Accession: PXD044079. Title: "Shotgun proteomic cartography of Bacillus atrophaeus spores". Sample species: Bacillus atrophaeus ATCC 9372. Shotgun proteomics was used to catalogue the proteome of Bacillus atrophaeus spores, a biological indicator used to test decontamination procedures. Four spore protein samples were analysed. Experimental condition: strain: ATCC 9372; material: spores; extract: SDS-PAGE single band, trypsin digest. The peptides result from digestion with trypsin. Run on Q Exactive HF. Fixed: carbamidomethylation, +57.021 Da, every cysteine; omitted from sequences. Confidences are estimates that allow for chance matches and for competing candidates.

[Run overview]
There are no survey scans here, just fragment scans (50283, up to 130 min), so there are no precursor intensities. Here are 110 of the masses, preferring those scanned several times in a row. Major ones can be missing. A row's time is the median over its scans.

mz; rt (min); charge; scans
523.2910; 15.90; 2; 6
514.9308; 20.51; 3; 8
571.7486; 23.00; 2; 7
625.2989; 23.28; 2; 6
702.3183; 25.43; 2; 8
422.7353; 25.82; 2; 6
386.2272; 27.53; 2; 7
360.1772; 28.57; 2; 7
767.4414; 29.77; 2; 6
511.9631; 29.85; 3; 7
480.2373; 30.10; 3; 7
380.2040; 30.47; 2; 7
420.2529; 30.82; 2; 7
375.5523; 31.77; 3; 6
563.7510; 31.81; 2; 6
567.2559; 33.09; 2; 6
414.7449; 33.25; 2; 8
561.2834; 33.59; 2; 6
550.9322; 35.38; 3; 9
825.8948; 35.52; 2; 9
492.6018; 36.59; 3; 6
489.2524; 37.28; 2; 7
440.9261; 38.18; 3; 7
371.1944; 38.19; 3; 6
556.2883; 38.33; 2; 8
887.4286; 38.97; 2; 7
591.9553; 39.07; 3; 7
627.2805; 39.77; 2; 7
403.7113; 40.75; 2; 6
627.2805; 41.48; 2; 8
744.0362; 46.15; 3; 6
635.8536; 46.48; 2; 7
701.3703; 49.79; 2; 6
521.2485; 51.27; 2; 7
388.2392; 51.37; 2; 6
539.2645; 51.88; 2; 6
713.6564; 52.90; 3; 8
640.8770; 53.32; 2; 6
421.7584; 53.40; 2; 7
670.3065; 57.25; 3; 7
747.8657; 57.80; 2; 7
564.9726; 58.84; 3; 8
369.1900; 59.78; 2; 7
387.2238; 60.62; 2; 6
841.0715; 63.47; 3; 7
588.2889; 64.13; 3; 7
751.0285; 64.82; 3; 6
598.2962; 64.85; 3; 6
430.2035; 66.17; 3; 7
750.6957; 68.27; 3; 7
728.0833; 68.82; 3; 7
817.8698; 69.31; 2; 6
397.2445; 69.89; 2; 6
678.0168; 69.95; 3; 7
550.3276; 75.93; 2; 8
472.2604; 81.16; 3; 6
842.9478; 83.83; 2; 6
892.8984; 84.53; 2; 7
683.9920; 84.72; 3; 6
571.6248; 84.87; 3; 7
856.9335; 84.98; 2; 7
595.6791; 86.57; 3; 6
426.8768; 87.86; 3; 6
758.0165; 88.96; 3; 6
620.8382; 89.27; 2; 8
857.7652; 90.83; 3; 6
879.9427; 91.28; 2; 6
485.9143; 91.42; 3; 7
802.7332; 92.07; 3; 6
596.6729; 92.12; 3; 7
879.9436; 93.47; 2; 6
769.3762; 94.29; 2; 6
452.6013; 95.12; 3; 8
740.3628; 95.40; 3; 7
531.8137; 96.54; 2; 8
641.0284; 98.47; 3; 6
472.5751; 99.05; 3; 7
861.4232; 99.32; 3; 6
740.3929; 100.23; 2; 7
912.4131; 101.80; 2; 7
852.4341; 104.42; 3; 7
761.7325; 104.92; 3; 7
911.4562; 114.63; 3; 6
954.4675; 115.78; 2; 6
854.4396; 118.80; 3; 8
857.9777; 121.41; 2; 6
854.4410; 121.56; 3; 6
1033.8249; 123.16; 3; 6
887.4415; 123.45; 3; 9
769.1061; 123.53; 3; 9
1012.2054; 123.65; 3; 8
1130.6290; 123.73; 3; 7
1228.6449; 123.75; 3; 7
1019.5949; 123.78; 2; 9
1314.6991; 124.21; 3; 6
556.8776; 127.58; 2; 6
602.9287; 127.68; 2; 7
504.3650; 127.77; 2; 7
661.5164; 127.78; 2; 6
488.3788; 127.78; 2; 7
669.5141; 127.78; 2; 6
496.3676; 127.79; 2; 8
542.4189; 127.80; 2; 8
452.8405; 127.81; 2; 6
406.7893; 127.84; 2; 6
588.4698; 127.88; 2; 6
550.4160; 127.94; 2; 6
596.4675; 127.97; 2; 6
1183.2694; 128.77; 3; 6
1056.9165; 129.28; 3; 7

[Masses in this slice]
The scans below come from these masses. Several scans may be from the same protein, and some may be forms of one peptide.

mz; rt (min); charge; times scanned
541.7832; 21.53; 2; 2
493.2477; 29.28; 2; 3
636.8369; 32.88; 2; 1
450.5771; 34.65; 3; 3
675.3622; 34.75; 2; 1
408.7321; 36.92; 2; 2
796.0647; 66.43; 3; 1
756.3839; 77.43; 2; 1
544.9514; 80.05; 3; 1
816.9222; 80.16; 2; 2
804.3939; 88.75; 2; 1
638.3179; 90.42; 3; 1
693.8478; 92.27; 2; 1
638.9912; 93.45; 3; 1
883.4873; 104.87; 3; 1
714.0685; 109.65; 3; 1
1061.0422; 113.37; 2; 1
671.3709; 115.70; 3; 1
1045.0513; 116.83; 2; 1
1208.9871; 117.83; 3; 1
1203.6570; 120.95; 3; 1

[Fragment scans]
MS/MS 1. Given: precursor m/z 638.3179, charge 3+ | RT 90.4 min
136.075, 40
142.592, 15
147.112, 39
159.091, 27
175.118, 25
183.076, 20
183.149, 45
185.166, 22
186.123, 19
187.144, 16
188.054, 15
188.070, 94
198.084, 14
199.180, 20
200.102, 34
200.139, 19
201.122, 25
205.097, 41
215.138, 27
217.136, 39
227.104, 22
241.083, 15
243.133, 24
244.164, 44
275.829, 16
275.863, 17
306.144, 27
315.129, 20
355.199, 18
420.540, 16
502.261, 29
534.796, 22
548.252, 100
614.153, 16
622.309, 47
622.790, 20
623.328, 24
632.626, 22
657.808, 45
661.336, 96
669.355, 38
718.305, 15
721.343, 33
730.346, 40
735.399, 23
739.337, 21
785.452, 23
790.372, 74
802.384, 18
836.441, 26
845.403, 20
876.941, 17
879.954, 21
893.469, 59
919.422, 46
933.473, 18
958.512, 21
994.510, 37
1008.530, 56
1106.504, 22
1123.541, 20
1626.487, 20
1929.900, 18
Interpreted peaks: y_1 at 147.112 | y_5 at 622.309 | y_6 at 735.399 | y_7 at 836.441 | y_8 at 893.469 | y_9 at 994.510 | y_10 at 1123.541 | b_5 at 548.252 | b_6 at 661.336 | b_7 at 790.372 | b_8 at 919.422 | prec-NH3+++ at 632.626
First choice: M(+15.99)FT(-18.01)GIIEETGTIESMKK - low; or M(+15.99)FTGIIE(-18.01)ETGTIESMKK - very low
Too few site-determining ions to place the modification firmly.

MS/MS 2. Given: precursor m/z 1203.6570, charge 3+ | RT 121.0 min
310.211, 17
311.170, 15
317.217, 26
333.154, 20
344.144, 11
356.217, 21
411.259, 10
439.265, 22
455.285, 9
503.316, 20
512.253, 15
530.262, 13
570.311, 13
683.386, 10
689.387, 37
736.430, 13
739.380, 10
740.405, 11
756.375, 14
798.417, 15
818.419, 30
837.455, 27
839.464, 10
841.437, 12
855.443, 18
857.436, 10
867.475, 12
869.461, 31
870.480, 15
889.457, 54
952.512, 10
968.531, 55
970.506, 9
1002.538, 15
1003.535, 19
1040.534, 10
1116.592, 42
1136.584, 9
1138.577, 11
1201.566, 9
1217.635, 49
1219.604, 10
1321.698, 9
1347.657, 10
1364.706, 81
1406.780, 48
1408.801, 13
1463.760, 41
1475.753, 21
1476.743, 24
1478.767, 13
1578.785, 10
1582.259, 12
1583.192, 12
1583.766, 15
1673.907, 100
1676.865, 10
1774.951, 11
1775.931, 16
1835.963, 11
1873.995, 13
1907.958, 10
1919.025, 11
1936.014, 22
Interpreted peaks: y_3 at 317.217 | y_5 at 503.316 | y_7 at 689.387 | y_8 at 818.419 | y_9 at 889.457 | y_10 at 1002.538 | y_11 at 1116.592 | y_12 at 1217.635 | y_13 at 1364.706 | y_14 at 1463.760 | y_16 at 1673.907 | y_16++ at 837.455 | y_17 at 1774.951 | b_3 at 356.217 | b_4 at 455.285 | b_5 at 570.311 | b_6 at 683.386 | b_7 at 798.417 | b_8 at 869.461 | b_9 at 968.531 | b_13 at 1406.780 | b_18 at 1936.014 | y_13-NH3 at 1347.657 | b_18-NH3 at 1919.025 | int PIV at 310.211 | int PNV at 311.170 | int EVD at 344.144 | int TPIV at 411.259 | int VKPN at 439.265 | int PSLMT at 530.262 | y_10 13C at 1003.535
First choice: LLEVDLDAVKPNVPSLMTPIVFTNLAEGESVGIK - high

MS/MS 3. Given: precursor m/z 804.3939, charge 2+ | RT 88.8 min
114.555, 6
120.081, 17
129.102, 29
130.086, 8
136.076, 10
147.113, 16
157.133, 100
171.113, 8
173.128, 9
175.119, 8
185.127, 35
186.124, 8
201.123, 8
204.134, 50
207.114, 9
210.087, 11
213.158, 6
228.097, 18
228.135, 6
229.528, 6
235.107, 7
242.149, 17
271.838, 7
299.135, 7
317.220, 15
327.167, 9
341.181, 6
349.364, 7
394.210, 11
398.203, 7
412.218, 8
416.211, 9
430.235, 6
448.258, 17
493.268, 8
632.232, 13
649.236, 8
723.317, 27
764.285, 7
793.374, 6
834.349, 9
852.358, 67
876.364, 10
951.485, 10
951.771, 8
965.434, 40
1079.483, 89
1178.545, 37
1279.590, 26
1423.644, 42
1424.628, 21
Interpreted peaks: y_1 at 147.113 | y_2 at 204.134 | y_3 at 317.220 | y_4 at 448.258 | y_6 at 723.317 | y_7 at 852.358 | y_8 at 965.434 | y_9 at 1079.483 | y_10 at 1178.545 | y_11 at 1279.590 | y_13 at 1423.644 | b_2 at 185.127 | b_3 at 242.149 | b_5 at 430.235 | y_1-H2O at 129.102 | y_1-NH3 at 130.086 | y_2-H2O at 186.124 | y_7-H2O at 834.349 | b_5-H2O at 412.218 | a_2 at 157.133 | int IG at 171.113 | int TV-CO at 173.128 | int TV at 201.123 | int NI at 228.135
First choice: AIGSTVNIECDMIGK - high

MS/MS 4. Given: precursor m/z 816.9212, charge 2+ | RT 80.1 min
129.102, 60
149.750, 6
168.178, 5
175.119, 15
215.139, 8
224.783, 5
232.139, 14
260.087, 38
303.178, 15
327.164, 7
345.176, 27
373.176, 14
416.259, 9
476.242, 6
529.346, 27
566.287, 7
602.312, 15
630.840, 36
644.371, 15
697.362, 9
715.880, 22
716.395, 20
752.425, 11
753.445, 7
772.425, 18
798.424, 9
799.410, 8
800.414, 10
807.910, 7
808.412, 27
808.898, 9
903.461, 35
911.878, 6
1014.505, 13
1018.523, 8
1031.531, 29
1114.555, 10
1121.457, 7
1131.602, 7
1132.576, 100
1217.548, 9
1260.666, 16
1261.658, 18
Interpreted peaks: y_1 at 175.119 | y_2 at 232.139 | y_3 at 303.178 | y_4 at 416.259 | y_5 at 529.346 | y_6 at 644.371 | y_7 at 772.425 | y_8 at 903.461 | y_9 at 1031.531 | y_10 at 1132.576 | y_11 at 1260.666 | y_11++ at 630.840 | y_13++ at 715.880 | b_3 at 260.087 | b_4 at 373.176 | b_6 at 602.312 | y_9-NH3 at 1014.505 | y_10-H2O at 1114.555 | a_4 at 345.176 | prec-H2O++ at 807.910 | prec-NH3++ at 808.412
First choice: SDGLKTQMQDIIAGR - high

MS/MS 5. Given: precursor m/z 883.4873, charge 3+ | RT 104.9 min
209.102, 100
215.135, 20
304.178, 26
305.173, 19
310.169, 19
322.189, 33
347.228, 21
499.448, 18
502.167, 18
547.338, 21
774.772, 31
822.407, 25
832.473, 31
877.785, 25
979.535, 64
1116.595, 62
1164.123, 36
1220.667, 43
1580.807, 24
Interpreted peaks: y_3 at 347.228 | y_5 at 547.338 | y_8 at 832.473 | y_9 at 979.535 | y_10 at 1116.595 | y_22++ at 1164.123 | y_23++ at 1220.667 | b_2 at 209.102 | b_3 at 322.189 | b_8 at 822.407 | y_4-NH3++ at 215.135 | b_3-H2O at 304.178
First choice: HAIGLQSDGGKEILIHFGIDTVSLK - fairly high

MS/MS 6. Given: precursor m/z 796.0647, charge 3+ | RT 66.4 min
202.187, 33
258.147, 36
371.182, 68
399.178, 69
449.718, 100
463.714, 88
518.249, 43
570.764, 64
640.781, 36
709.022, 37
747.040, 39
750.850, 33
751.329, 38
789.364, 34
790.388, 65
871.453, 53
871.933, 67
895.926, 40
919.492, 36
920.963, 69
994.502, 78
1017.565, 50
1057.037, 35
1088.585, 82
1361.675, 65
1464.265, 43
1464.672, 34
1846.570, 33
Interpreted peaks: y_8 at 1017.565 | y_9 at 1088.585 | y_12 at 1361.675 | y_16++ at 871.453 | y_17++ at 920.963 | y_18++ at 994.502 | y_19+++ at 709.022 | y_21+++ at 747.040 | b_4 at 399.178 | b_8 at 789.364 | b_9++ at 463.714 | b_11++ at 570.764 | y_2-H2O at 258.147 | b_13-H2O++ at 640.781 | a_4 at 371.182 | prec-NH3+++ at 790.388
First choice: FGGHFVSGHVDGTAEITRIEEK - fairly high

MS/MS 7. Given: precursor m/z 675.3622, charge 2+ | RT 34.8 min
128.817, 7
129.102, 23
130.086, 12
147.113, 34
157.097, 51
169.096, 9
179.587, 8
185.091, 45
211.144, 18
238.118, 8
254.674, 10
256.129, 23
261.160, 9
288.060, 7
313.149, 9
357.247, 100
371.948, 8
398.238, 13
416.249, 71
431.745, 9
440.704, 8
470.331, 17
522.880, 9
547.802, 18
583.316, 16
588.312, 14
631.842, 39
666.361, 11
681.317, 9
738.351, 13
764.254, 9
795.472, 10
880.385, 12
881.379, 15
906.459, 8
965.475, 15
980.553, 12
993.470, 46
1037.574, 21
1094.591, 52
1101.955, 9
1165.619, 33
Interpreted peaks: y_1 at 147.113 | y_3 at 357.247 | y_4 at 470.331 | y_7 at 795.472 | y_7++ at 398.238 | y_9 at 980.553 | y_10 at 1037.574 | y_11 at 1094.591 | y_11++ at 547.802 | y_12 at 1165.619 | y_12++ at 583.316 | y_13++ at 631.842 | b_2 at 185.091 | b_3 at 256.129 | b_4 at 313.149 | b_10 at 880.385 | b_10++ at 440.704 | b_11 at 993.470 | y_1-H2O at 129.102 | y_1-NH3 at 130.086 | b_3-H2O at 238.118 | a_2 at 157.097 | a_11 at 965.475 | prec-H2O++ at 666.361 | int PA at 169.096 | int LP at 211.144
First choice: SPAGGGQSTHLPLK - high

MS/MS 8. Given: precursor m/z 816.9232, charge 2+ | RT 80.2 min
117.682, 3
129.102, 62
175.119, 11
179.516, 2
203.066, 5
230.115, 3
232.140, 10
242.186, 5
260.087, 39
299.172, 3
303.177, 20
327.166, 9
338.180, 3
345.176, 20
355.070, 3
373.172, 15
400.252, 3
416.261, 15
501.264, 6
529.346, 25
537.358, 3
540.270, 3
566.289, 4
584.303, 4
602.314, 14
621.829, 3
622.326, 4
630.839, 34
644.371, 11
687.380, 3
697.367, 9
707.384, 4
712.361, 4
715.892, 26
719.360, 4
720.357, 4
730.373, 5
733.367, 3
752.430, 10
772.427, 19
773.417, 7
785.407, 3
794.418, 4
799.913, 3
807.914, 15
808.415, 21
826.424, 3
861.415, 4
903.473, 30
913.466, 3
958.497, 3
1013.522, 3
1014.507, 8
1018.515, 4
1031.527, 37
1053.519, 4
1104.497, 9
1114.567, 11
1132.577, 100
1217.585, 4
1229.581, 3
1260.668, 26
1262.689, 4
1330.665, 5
Same precursor as scan 4 and at about the same time. The peaks in common include scan 4's y_6, y_7, y_8, y_9, y_10, y_11, y_11++ and y_13++.
Interpreted peaks: y_1 at 175.119 | y_2 at 232.140 | y_3 at 303.177 | y_4 at 416.261 | y_5 at 529.346 | y_6 at 644.371 | y_7 at 772.427 | y_8 at 903.473 | y_9 at 1031.527 | y_10 at 1132.577 | y_11 at 1260.668 | y_11++ at 630.839 | y_12++ at 687.380 | y_13++ at 715.892 | b_2 at 203.066 | b_3 at 260.087 | b_4 at 373.172 | b_5 at 501.264 | b_6 at 602.314 | b_7 at 730.373 | b_8 at 861.415 | b_10 at 1104.497 | b_11 at 1217.585 | b_12 at 1330.665 | y_9-H2O at 1013.522 | y_9-NH3 at 1014.507 | y_10-H2O at 1114.567 | y_11-H2O++ at 621.829 | y_11-NH3++ at 622.326 | y_13-NH3++ at 707.384 | b_6-H2O at 584.303 | b_7-H2O at 712.361 | a_4 at 345.176 | prec-H2O++ at 807.914 | prec-NH3++ at 808.415 | int TQ at 230.115 | int LK at 242.186 | int GLKT at 400.252
First choice: SDGLKTQMQDIIAGR - high

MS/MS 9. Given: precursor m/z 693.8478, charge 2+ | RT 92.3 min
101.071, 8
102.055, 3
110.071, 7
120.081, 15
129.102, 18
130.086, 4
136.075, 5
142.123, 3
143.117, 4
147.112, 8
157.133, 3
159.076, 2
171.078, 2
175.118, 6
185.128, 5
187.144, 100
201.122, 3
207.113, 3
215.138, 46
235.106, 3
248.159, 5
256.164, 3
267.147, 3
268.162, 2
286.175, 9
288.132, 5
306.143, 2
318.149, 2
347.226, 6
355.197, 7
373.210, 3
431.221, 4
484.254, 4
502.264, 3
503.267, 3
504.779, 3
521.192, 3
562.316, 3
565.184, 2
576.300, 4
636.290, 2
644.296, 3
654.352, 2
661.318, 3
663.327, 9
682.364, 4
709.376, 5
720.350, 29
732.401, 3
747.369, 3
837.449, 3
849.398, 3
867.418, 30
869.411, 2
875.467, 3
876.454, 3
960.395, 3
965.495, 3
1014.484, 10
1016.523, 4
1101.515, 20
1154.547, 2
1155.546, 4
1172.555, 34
Interpreted peaks: y_1 at 147.112 | y_2 at 248.159 | y_3 at 347.226 | y_5 at 576.300 | y_6 at 663.327 | y_7 at 720.350 | y_8 at 867.418 | y_9 at 1014.484 | y_10 at 1101.515 | y_11 at 1172.555 | b_2 at 215.138 | b_3 at 286.175 | b_4 at 373.210 | y_1-H2O at 129.102 | y_1-NH3 at 130.086 | y_8-H2O at 849.398 | y_11-H2O at 1154.547 | b_3-H2O at 268.162 | b_4-H2O at 355.197 | b_5-H2O at 502.264 | a_2 at 187.144 | int IA-CO at 157.133 | int AS at 159.076 | int IA at 185.128 | int VT at 201.122 | int SF-CO at 207.113 | int SF at 235.106 | int ASF-H2O at 288.132 | int ASF at 306.143 | immonium F at 120.081
First choice: TIASFFGSNDVTK - high

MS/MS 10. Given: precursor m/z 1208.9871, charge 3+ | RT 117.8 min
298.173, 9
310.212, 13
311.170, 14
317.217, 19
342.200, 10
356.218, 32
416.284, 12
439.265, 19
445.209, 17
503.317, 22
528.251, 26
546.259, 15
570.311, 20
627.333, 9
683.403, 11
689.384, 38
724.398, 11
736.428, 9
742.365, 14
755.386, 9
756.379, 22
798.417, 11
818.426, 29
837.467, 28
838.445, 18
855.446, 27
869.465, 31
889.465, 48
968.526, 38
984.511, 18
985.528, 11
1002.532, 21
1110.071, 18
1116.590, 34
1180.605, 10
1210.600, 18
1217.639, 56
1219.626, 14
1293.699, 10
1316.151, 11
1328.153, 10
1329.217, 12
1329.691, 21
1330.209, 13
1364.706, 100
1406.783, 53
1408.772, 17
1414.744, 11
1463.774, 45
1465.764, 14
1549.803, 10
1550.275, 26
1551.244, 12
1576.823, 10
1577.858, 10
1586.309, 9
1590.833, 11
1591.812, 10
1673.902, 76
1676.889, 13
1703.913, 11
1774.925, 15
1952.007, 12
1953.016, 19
Relative to scan 2, the neutral mass is about 15.99 Da heavier. Shared peaks include that scan's y_10, y_11, y_12, y_13, y_14, y_16, y_16++ and y_17. Moved by the same mass: that scan's b_18 to 1952.007.
Interpreted peaks: y_3 at 317.217 | y_4 at 416.284 | y_5 at 503.317 | y_7 at 689.384 | y_8 at 818.426 | y_9 at 889.465 | y_10 at 1002.532 | y_11 at 1116.590 | y_12 at 1217.639 | y_13 at 1364.706 | y_14 at 1463.774 | y_16 at 1673.902 | y_16++ at 837.467 | y_17 at 1774.925 | y_21++ at 1110.071 | y_25++ at 1329.217 | b_3 at 356.218 | b_5 at 570.311 | b_6 at 683.403 | b_7 at 798.417 | b_8 at 869.465 | b_9 at 968.526 | b_13 at 1406.783 | b_18 at 1952.007 | y_10-NH3 at 985.528 | y_30-H2O++ at 1576.823 | int PSL at 298.173 | int PIV at 310.212 | int PNV at 311.170 | int LEV at 342.200 | int VKPN at 439.265 | int PSLM(+15.99) at 445.209 | int PSLM(+15.99)T at 546.259 | b_18 13C at 1953.016
First choice: LLEVDLDAVKPNVPSLM(+15.99)TPIVFTNLAEGESVGIK - high

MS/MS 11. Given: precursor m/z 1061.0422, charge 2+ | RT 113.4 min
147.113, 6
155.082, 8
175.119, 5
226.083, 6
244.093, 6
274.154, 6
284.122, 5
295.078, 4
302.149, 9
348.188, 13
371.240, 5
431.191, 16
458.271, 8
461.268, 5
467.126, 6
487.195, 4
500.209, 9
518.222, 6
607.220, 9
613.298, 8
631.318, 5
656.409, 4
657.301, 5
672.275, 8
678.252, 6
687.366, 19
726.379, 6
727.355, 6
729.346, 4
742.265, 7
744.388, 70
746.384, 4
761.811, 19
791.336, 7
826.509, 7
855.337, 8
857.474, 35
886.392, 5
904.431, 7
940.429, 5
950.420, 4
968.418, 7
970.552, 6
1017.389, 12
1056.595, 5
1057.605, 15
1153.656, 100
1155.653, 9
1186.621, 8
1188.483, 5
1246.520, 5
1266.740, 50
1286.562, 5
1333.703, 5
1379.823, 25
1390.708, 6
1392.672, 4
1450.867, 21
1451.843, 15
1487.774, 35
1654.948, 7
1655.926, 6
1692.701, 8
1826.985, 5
Interpreted peaks: y_1 at 175.119 | y_3 at 371.240 | y_4 at 458.271 | y_6 at 656.409 | y_8 at 826.509 | y_10 at 1056.595 | y_11 at 1153.656 | y_12 at 1266.740 | y_13 at 1379.823 | y_14 at 1450.867 | y_16 at 1654.948 | y_18 at 1826.985 | b_2 at 295.078 | b_4 at 467.126 | b_8 at 855.337 | b_9 at 968.418 | b_6-CH4SO at 607.220 | b_7-CH4SO at 678.252 | b_8-CH4SO at 791.336 | a_9 at 940.429
First choice: M(+15.99)M(+15.99)GDGFAILPTEGIVVSPVR - high
Probable co-eluting peptide: GIPGGQM(+15.99)ANTEDVENYPGFESILGPELSNK, charge 3, m/z 1060.50; its peaks: y_1 at 147.113 | y_3 at 348.188 | y_4 at 461.268 | b_7 at 657.301 | y_6 at 687.366 | y_7 at 744.388 | y_8 at 857.474 | y_9 at 970.552 | b_13 at 1286.562 | y_12 at 1333.703 | y_14 at 1487.774

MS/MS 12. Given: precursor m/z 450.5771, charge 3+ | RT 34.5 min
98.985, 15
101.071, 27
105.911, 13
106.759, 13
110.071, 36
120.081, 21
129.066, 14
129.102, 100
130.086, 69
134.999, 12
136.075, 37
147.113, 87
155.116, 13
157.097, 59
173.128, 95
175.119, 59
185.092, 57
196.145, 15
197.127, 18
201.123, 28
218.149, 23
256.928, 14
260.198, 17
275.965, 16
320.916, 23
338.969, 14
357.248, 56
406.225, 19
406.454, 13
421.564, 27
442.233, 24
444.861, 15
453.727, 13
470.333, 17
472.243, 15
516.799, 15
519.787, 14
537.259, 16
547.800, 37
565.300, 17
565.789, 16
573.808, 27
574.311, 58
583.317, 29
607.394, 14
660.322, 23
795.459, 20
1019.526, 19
The same neutral mass as scan 7, at another charge and at about the same time. The peaks in common include that scan's b_2, y_1, y_3, y_4, y_7, y_11++ and y_12++.
Interpreted peaks: y_1 at 147.113 | y_2 at 260.198 | y_3 at 357.248 | y_4 at 470.333 | y_5 at 607.394 | y_7 at 795.459 | y_11++ at 547.800 | y_12++ at 583.317 | y_13+++ at 421.564 | b_2 at 185.092 | y_1-H2O at 129.102 | y_1-NH3 at 130.086 | y_12-H2O++ at 574.311 | b_12-NH3++ at 537.259 | a_2 at 157.097 | int AG at 129.066 | immonium Q at 101.071 | immonium H at 110.071
First choice: SPAGGGQSTHLPLK - high

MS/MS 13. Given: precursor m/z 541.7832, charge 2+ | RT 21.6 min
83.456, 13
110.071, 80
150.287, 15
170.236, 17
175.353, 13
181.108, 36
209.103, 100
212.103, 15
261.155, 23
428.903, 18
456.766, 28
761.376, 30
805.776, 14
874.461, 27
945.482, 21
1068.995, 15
Interpreted peaks: y_3 at 261.155 | y_8 at 761.376 | y_9 at 874.461 | b_2 at 209.103 | a_2 at 181.108 | immonium H at 110.071
First choice: HAIGLQSDGGK - fairly high

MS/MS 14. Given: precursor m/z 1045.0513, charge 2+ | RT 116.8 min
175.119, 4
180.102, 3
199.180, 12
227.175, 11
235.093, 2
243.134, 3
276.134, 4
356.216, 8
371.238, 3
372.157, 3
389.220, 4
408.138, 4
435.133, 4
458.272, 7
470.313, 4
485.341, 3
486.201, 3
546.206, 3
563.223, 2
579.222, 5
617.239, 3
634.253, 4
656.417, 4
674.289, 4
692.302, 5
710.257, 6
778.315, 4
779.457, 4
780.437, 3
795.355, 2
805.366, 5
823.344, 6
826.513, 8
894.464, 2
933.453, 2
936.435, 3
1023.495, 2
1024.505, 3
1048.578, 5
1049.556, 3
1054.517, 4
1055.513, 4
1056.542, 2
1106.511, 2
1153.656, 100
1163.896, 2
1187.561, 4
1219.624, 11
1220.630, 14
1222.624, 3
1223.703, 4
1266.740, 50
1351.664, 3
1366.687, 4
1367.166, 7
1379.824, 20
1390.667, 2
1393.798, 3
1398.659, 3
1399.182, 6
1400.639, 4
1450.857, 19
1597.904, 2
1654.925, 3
Compared with scan 11, this peptide measures about 31.98 Da lighter. Recurring here: scan 11's y_1, y_3, y_4, y_8, y_11, y_12, y_13 and y_14. Moved by the same mass: that scan's b_4 to 435.133, b_8 to 823.344, b_9 to 936.435.
Interpreted peaks: y_1 at 175.119 | y_3 at 371.238 | y_4 at 458.272 | y_8 at 826.513 | y_11 at 1153.656 | y_12 at 1266.740 | y_13 at 1379.824 | y_14 at 1450.857 | b_4 at 435.133 | b_7 at 710.257 | b_8 at 823.344 | b_9 at 936.435 | a_2 at 235.093 | a_8 at 795.355 | int IL-CO at 199.180 | int IL at 227.175 | int GFA at 276.134 | int GFAI at 389.220
First choice: MMGDGFAILPTEGIVVSPVR - fairly high

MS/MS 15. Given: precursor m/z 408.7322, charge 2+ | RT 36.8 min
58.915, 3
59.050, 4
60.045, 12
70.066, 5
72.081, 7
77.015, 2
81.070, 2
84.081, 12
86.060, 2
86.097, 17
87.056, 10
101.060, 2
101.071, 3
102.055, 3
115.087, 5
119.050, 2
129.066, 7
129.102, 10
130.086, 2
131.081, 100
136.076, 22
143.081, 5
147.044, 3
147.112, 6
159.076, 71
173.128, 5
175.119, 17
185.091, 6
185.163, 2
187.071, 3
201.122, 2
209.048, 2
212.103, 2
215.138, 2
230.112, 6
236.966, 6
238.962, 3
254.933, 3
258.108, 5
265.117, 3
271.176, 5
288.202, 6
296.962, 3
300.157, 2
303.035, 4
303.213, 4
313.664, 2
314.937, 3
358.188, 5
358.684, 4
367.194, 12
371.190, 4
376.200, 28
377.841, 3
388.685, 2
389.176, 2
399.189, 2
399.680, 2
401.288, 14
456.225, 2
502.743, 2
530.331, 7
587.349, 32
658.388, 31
Interpreted peaks: y_1 at 175.119 | y_2 at 288.202 | y_3 at 401.288 | y_4 at 530.331 | y_5 at 587.349 | y_6 at 658.388 | b_2 at 159.076 | b_3 at 230.112 | y_2-NH3 at 271.176 | b_3-H2O at 212.103 | a_1 at 60.045 | a_2 at 131.081 | int AG-CO at 101.071 | int AA-CO at 115.087 | int AG at 129.066 | int AA at 143.081 | int GE at 187.071 | int AGE at 258.108 | int GEI at 300.157 | int AGEI at 371.190 | immonium L/I at 86.097 | immonium E at 102.055
First choice: SAAGEIIR - high

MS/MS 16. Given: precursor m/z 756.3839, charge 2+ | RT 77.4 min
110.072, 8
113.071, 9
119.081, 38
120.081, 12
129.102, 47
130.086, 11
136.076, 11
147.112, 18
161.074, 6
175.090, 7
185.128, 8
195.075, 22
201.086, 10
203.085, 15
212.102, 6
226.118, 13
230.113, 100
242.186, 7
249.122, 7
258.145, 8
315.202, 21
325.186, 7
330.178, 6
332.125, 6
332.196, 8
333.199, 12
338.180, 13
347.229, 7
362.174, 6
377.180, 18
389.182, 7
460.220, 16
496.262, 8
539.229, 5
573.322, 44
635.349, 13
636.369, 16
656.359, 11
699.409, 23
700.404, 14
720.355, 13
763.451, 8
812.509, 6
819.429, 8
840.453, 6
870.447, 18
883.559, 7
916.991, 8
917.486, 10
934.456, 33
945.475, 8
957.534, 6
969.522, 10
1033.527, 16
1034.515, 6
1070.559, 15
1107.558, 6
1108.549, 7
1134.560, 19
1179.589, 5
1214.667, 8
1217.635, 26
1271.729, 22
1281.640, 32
Interpreted peaks: y_1 at 147.112 | y_3 at 347.229 | y_5 at 573.322 | y_6 at 720.355 | y_7 at 819.429 | y_8 at 934.456 | y_9 at 1033.527 | y_10 at 1134.560 | y_11 at 1281.640 | b_2 at 230.113 | b_3 at 377.180 | y_1-H2O at 129.102 | y_1-NH3 at 130.086 | y_6-CH4SO at 656.359 | y_9-CH4SO at 969.522 | y_11-CH4SO at 1217.635 | b_2-H2O at 212.102 | b_4-H2O at 460.220 | immonium F at 120.081
First choice: TQFTVDVM(+15.99)PETVK picked at isotope +1 - fairly high

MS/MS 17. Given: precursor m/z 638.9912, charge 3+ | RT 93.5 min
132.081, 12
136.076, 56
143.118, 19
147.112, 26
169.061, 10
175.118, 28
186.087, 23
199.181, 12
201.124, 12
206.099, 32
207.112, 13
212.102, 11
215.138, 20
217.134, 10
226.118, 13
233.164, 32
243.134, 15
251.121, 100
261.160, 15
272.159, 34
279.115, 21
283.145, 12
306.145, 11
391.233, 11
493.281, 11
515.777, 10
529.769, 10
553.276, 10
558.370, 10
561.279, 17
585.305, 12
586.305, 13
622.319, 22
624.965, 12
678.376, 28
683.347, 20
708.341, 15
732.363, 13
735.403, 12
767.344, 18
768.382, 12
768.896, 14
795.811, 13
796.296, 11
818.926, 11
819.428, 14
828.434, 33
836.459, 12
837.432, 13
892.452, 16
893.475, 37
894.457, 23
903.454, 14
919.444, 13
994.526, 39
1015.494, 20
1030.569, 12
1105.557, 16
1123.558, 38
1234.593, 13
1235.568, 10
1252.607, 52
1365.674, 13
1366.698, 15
Interpreted peaks: y_1 at 147.112 | y_4 at 493.281 | y_5 at 622.319 | y_6 at 735.403 | y_7 at 836.459 | y_8 at 893.475 | y_9 at 994.526 | y_10 at 1123.558 | y_11 at 1252.607 | y_12 at 1365.674 | y_12++ at 683.347 | y_15++ at 818.926 | y_16++ at 892.452 | b_2 at 279.115 | y_7-NH3 at 819.428 | y_10-H2O at 1105.557 | y_10-H2O++ at 553.276 | y_11-H2O at 1234.593 | y_11-NH3 at 1235.568 | a_2 at 251.121 | int TGI at 272.159 | int FTG at 306.145
First choice: MFTGIIEETGTIESMKK - high

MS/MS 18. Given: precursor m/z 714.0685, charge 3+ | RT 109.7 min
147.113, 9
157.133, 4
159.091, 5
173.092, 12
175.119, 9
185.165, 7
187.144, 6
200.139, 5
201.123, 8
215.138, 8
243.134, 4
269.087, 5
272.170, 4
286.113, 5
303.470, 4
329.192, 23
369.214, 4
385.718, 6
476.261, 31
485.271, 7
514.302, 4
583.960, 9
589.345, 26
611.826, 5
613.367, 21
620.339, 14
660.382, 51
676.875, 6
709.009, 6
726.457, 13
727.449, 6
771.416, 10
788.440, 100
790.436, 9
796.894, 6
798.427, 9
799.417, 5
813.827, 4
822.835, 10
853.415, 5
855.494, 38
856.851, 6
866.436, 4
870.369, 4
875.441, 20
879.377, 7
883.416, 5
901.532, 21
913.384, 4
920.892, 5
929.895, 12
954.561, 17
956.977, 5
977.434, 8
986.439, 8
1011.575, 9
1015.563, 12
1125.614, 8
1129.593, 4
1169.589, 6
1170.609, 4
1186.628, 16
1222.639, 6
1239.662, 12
Interpreted peaks: y_1 at 175.119 | y_2 at 272.170 | y_3 at 329.192 | y_4 at 476.261 | y_5 at 589.345 | y_6 at 660.382 | y_7 at 788.440 | y_8 at 901.532 | y_9 at 1015.563 | y_10 at 1129.593 | y_11 at 1186.628 | b_6 at 514.302 | b_7 at 613.367 | b_8 at 726.457 | b_9 at 855.494 | b_10 at 954.561 | b_11 at 1011.575 | b_12 at 1125.614 | b_13 at 1239.662 | b_13++ at 620.339 | b_14++ at 676.875 | y_7-NH3 at 771.416 | y_11-NH3 at 1169.589 | b_13-NH3 at 1222.639 | b_13-NH3++ at 611.826 | int LE-CO at 215.138 | int LE at 243.134 | int GNN at 286.113
First choice: KLGASGVLEVGNNIQAIFGPR - high

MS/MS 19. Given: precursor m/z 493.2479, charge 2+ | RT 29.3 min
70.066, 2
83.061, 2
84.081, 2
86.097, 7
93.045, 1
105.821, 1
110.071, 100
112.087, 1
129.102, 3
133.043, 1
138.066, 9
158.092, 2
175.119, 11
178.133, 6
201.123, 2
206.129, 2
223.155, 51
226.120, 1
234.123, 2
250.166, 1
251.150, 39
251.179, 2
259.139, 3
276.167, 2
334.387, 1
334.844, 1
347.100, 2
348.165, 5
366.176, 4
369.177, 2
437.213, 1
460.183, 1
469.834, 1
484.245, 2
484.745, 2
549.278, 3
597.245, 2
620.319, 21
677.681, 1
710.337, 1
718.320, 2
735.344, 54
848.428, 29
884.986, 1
Interpreted peaks: y_1 at 175.119 | y_2 at 276.167 | y_4 at 549.278 | y_5 at 620.319 | y_6 at 735.344 | y_7 at 848.428 | b_2 at 251.150 | b_3 at 366.176 | b_4 at 437.213 | b_5 at 597.245 | y_1-NH3 at 158.092 | y_2-NH3 at 259.139 | y_6-NH3 at 718.320 | b_3-H2O at 348.165 | a_2 at 223.155 | prec-H2O++ at 484.245 | int DAC at 347.100 | int LDAC at 460.183 | immonium L/I at 86.097 | immonium H at 110.071 | immonium R-NH3 at 112.087 | immonium C(cam) at 133.043 | prec-H2O++ 13C at 484.745
First choice: HLDACITR - high

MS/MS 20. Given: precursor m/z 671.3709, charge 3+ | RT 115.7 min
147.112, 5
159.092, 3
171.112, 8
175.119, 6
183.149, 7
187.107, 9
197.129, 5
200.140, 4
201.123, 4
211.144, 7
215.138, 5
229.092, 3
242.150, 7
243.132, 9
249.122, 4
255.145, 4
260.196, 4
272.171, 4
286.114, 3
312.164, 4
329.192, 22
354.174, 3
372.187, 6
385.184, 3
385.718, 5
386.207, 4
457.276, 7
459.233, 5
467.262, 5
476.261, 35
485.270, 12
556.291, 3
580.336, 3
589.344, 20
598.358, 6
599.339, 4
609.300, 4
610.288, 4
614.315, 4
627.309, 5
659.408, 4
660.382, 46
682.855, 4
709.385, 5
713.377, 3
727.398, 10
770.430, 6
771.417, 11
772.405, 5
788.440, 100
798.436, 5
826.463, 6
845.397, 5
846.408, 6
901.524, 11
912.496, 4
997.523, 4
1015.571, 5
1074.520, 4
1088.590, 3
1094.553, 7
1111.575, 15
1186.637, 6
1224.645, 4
Relative to scan 18, the neutral mass is about 128.09 Da lighter. Recurring here: that scan's y_3, y_4, y_5, y_6, y_7, y_8, y_9 and y_11. Shifted by that mass: that scan's b_6 to 386.207 (b_5 here), b_7 to 485.270 (b_6 here), b_8 to 598.358 (b_7 here), b_9 to 727.398 (b_8 here), b_10 to 826.463 (b_9 here).
Interpreted peaks: y_1 at 175.119 | y_2 at 272.171 | y_3 at 329.192 | y_4 at 476.261 | y_5 at 589.344 | y_6 at 660.382 | y_7 at 788.440 | y_8 at 901.524 | y_9 at 1015.571 | y_11 at 1186.637 | b_2 at 171.112 | b_3 at 242.150 | b_5 at 386.207 | b_6 at 485.270 | b_7 at 598.358 | b_8 at 727.398 | b_9 at 826.463 | b_11 at 997.523 | b_12 at 1111.575 | b_13 at 1224.645 | y_2-NH3 at 255.145 | y_3-NH3 at 312.164 | y_4-NH3 at 459.233 | y_7-NH3 at 771.417 | y_18-H2O++ at 912.496 | b_6-H2O at 467.262 | b_8-H2O at 709.385 | b_12-NH3 at 1094.553 | a_6 at 457.276 | int LE-CO at 215.138 | int NN at 229.092 | int LE at 243.132 | int GNN at 286.114 | int VGNN at 385.184
First choice: LGASGVLEVGNNIQAIFGPR - high

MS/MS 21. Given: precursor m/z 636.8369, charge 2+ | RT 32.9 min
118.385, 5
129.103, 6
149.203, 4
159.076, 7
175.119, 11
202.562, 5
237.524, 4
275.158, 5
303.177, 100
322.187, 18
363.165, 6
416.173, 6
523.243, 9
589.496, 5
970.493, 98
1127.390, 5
Interpreted peaks: y_1 at 175.119 | y_2 at 303.177 | b_2 at 159.076 | b_5 at 416.173 | b_10 at 970.493
First choice: SAAGEIIRGDQR - fairly high

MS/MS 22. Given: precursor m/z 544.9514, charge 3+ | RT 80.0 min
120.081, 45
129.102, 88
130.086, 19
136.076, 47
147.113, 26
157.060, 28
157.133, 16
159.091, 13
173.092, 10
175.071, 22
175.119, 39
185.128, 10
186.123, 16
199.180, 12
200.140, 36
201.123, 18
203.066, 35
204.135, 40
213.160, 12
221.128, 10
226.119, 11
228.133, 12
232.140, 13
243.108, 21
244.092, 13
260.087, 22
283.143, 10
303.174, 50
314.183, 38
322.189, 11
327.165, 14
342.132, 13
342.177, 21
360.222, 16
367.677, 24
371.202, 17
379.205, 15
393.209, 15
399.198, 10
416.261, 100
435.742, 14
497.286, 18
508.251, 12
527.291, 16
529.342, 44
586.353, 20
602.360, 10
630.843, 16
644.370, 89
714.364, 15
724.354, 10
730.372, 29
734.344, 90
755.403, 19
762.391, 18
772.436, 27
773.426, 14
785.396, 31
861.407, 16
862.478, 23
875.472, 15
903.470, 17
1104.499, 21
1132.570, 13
Same neutral mass as scan 8, in a different charge state and at about the same time. The peaks in common include scan 8's y_3, y_4, y_5, y_6, y_7, y_8, y_10 and y_11++.
Interpreted peaks: y_1 at 175.119 | y_2 at 232.140 | y_3 at 303.174 | y_4 at 416.261 | y_5 at 529.342 | y_6 at 644.370 | y_7 at 772.436 | y_8 at 903.470 | y_10 at 1132.570 | y_11++ at 630.843 | b_2 at 203.066 | b_3 at 260.087 | b_7 at 730.372 | b_8 at 861.407 | b_10 at 1104.499 | y_7-NH3 at 755.403 | a_2 at 175.071
First choice: SDGLKTQMQDIIAGR - high

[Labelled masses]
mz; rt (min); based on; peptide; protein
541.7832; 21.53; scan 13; HAIGLQSDGGK; PTS system glucose-specific transporter subunit IICBA (A0ABM5LVL4)
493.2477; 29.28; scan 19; HLDACITR; PTS system glucose-specific transporter subunit IICBA (A0ABM5LVL4)
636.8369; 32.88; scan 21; SAAGEIIRGDQR; PTS system glucose-specific transporter subunit IICBA (A0ABM5LVL4)
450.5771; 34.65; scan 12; SPAGGGQSTHLPLK; secY
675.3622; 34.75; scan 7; SPAGGGQSTHLPLK; secY
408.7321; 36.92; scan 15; SAAGEIIR; PTS system glucose-specific transporter subunit IICBA (A0ABM5LVL4)
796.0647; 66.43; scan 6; FGGHFVSGHVDGTAEITRIEEK; Riboflavin synthase (A0ABM5LYC9)
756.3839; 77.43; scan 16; TQFTVDVM(+15.99)PETVK picked at isotope +1; Riboflavin synthase (A0ABM5LYC9)
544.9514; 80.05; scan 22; SDGLKTQMQDIIAGR; PTS system glucose-specific transporter subunit IICBA (A0ABM5LVL4)
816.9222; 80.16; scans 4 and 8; SDGLKTQMQDIIAGR; PTS system glucose-specific transporter subunit IICBA (A0ABM5LVL4)
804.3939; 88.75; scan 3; AIGSTVNIECDMIGK; Riboflavin synthase (A0ABM5LYC9)
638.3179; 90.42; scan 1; M(+15.99)FT(-18.01)GIIEETGTIESMKK (uncertain); Riboflavin synthase (A0ABM5LYC9), if the peptide is right
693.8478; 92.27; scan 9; TIASFFGSNDVTK; secY
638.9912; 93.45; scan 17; MFTGIIEETGTIESMKK; Riboflavin synthase (A0ABM5LYC9)
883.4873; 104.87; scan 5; HAIGLQSDGGKEILIHFGIDTVSLK; PTS system glucose-specific transporter subunit IICBA (A0ABM5LVL4)
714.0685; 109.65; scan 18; KLGASGVLEVGNNIQAIFGPR; PTS system glucose-specific transporter subunit IICBA (A0ABM5LVL4)
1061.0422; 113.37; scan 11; M(+15.99)M(+15.99)GDGFAILPTEGIVVSPVR; PTS system glucose-specific transporter subunit IICBA (A0ABM5LVL4)
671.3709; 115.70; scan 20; LGASGVLEVGNNIQAIFGPR; PTS system glucose-specific transporter subunit IICBA (A0ABM5LVL4)
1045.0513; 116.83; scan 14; MMGDGFAILPTEGIVVSPVR; PTS system glucose-specific transporter subunit IICBA (A0ABM5LVL4)
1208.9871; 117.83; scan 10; LLEVDLDAVKPNVPSLM(+15.99)TPIVFTNLAEGESVGIK; PTS system glucose-specific transporter subunit IICBA (A0ABM5LVL4)
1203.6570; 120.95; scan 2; LLEVDLDAVKPNVPSLMTPIVFTNLAEGESVGIK; PTS system glucose-specific transporter subunit IICBA (A0ABM5LVL4)

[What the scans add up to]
- Scans 2, 4, 5, 8, 10, 11, 13, 14, 15, 18, 19, 20, 21 and 22: 10 peptides of PTS system glucose-specific transporter subunit IICBA (BATR1942_04710, A0ABM5LVL4). These scans cover residues 255-266, 457-464, 482-517, 575-594, 605-629 and 649-682 of its 699 residues.
- Scans 3, 6, 16 and 17: 4 peptides of Riboflavin synthase (BATR1942_09515, A0ABM5LYC9). These scans cover residues 1-17, 56-68, 93-114 and 173-187 of its 215 residues. Scan 1 may belong here too.
- Scans 7, 9 and 12: 2 peptides of Protein translocase subunit SecY (secY, A0ABM5M3P1). These scans cover residues 252-265 and 286-298 of its 431 residues.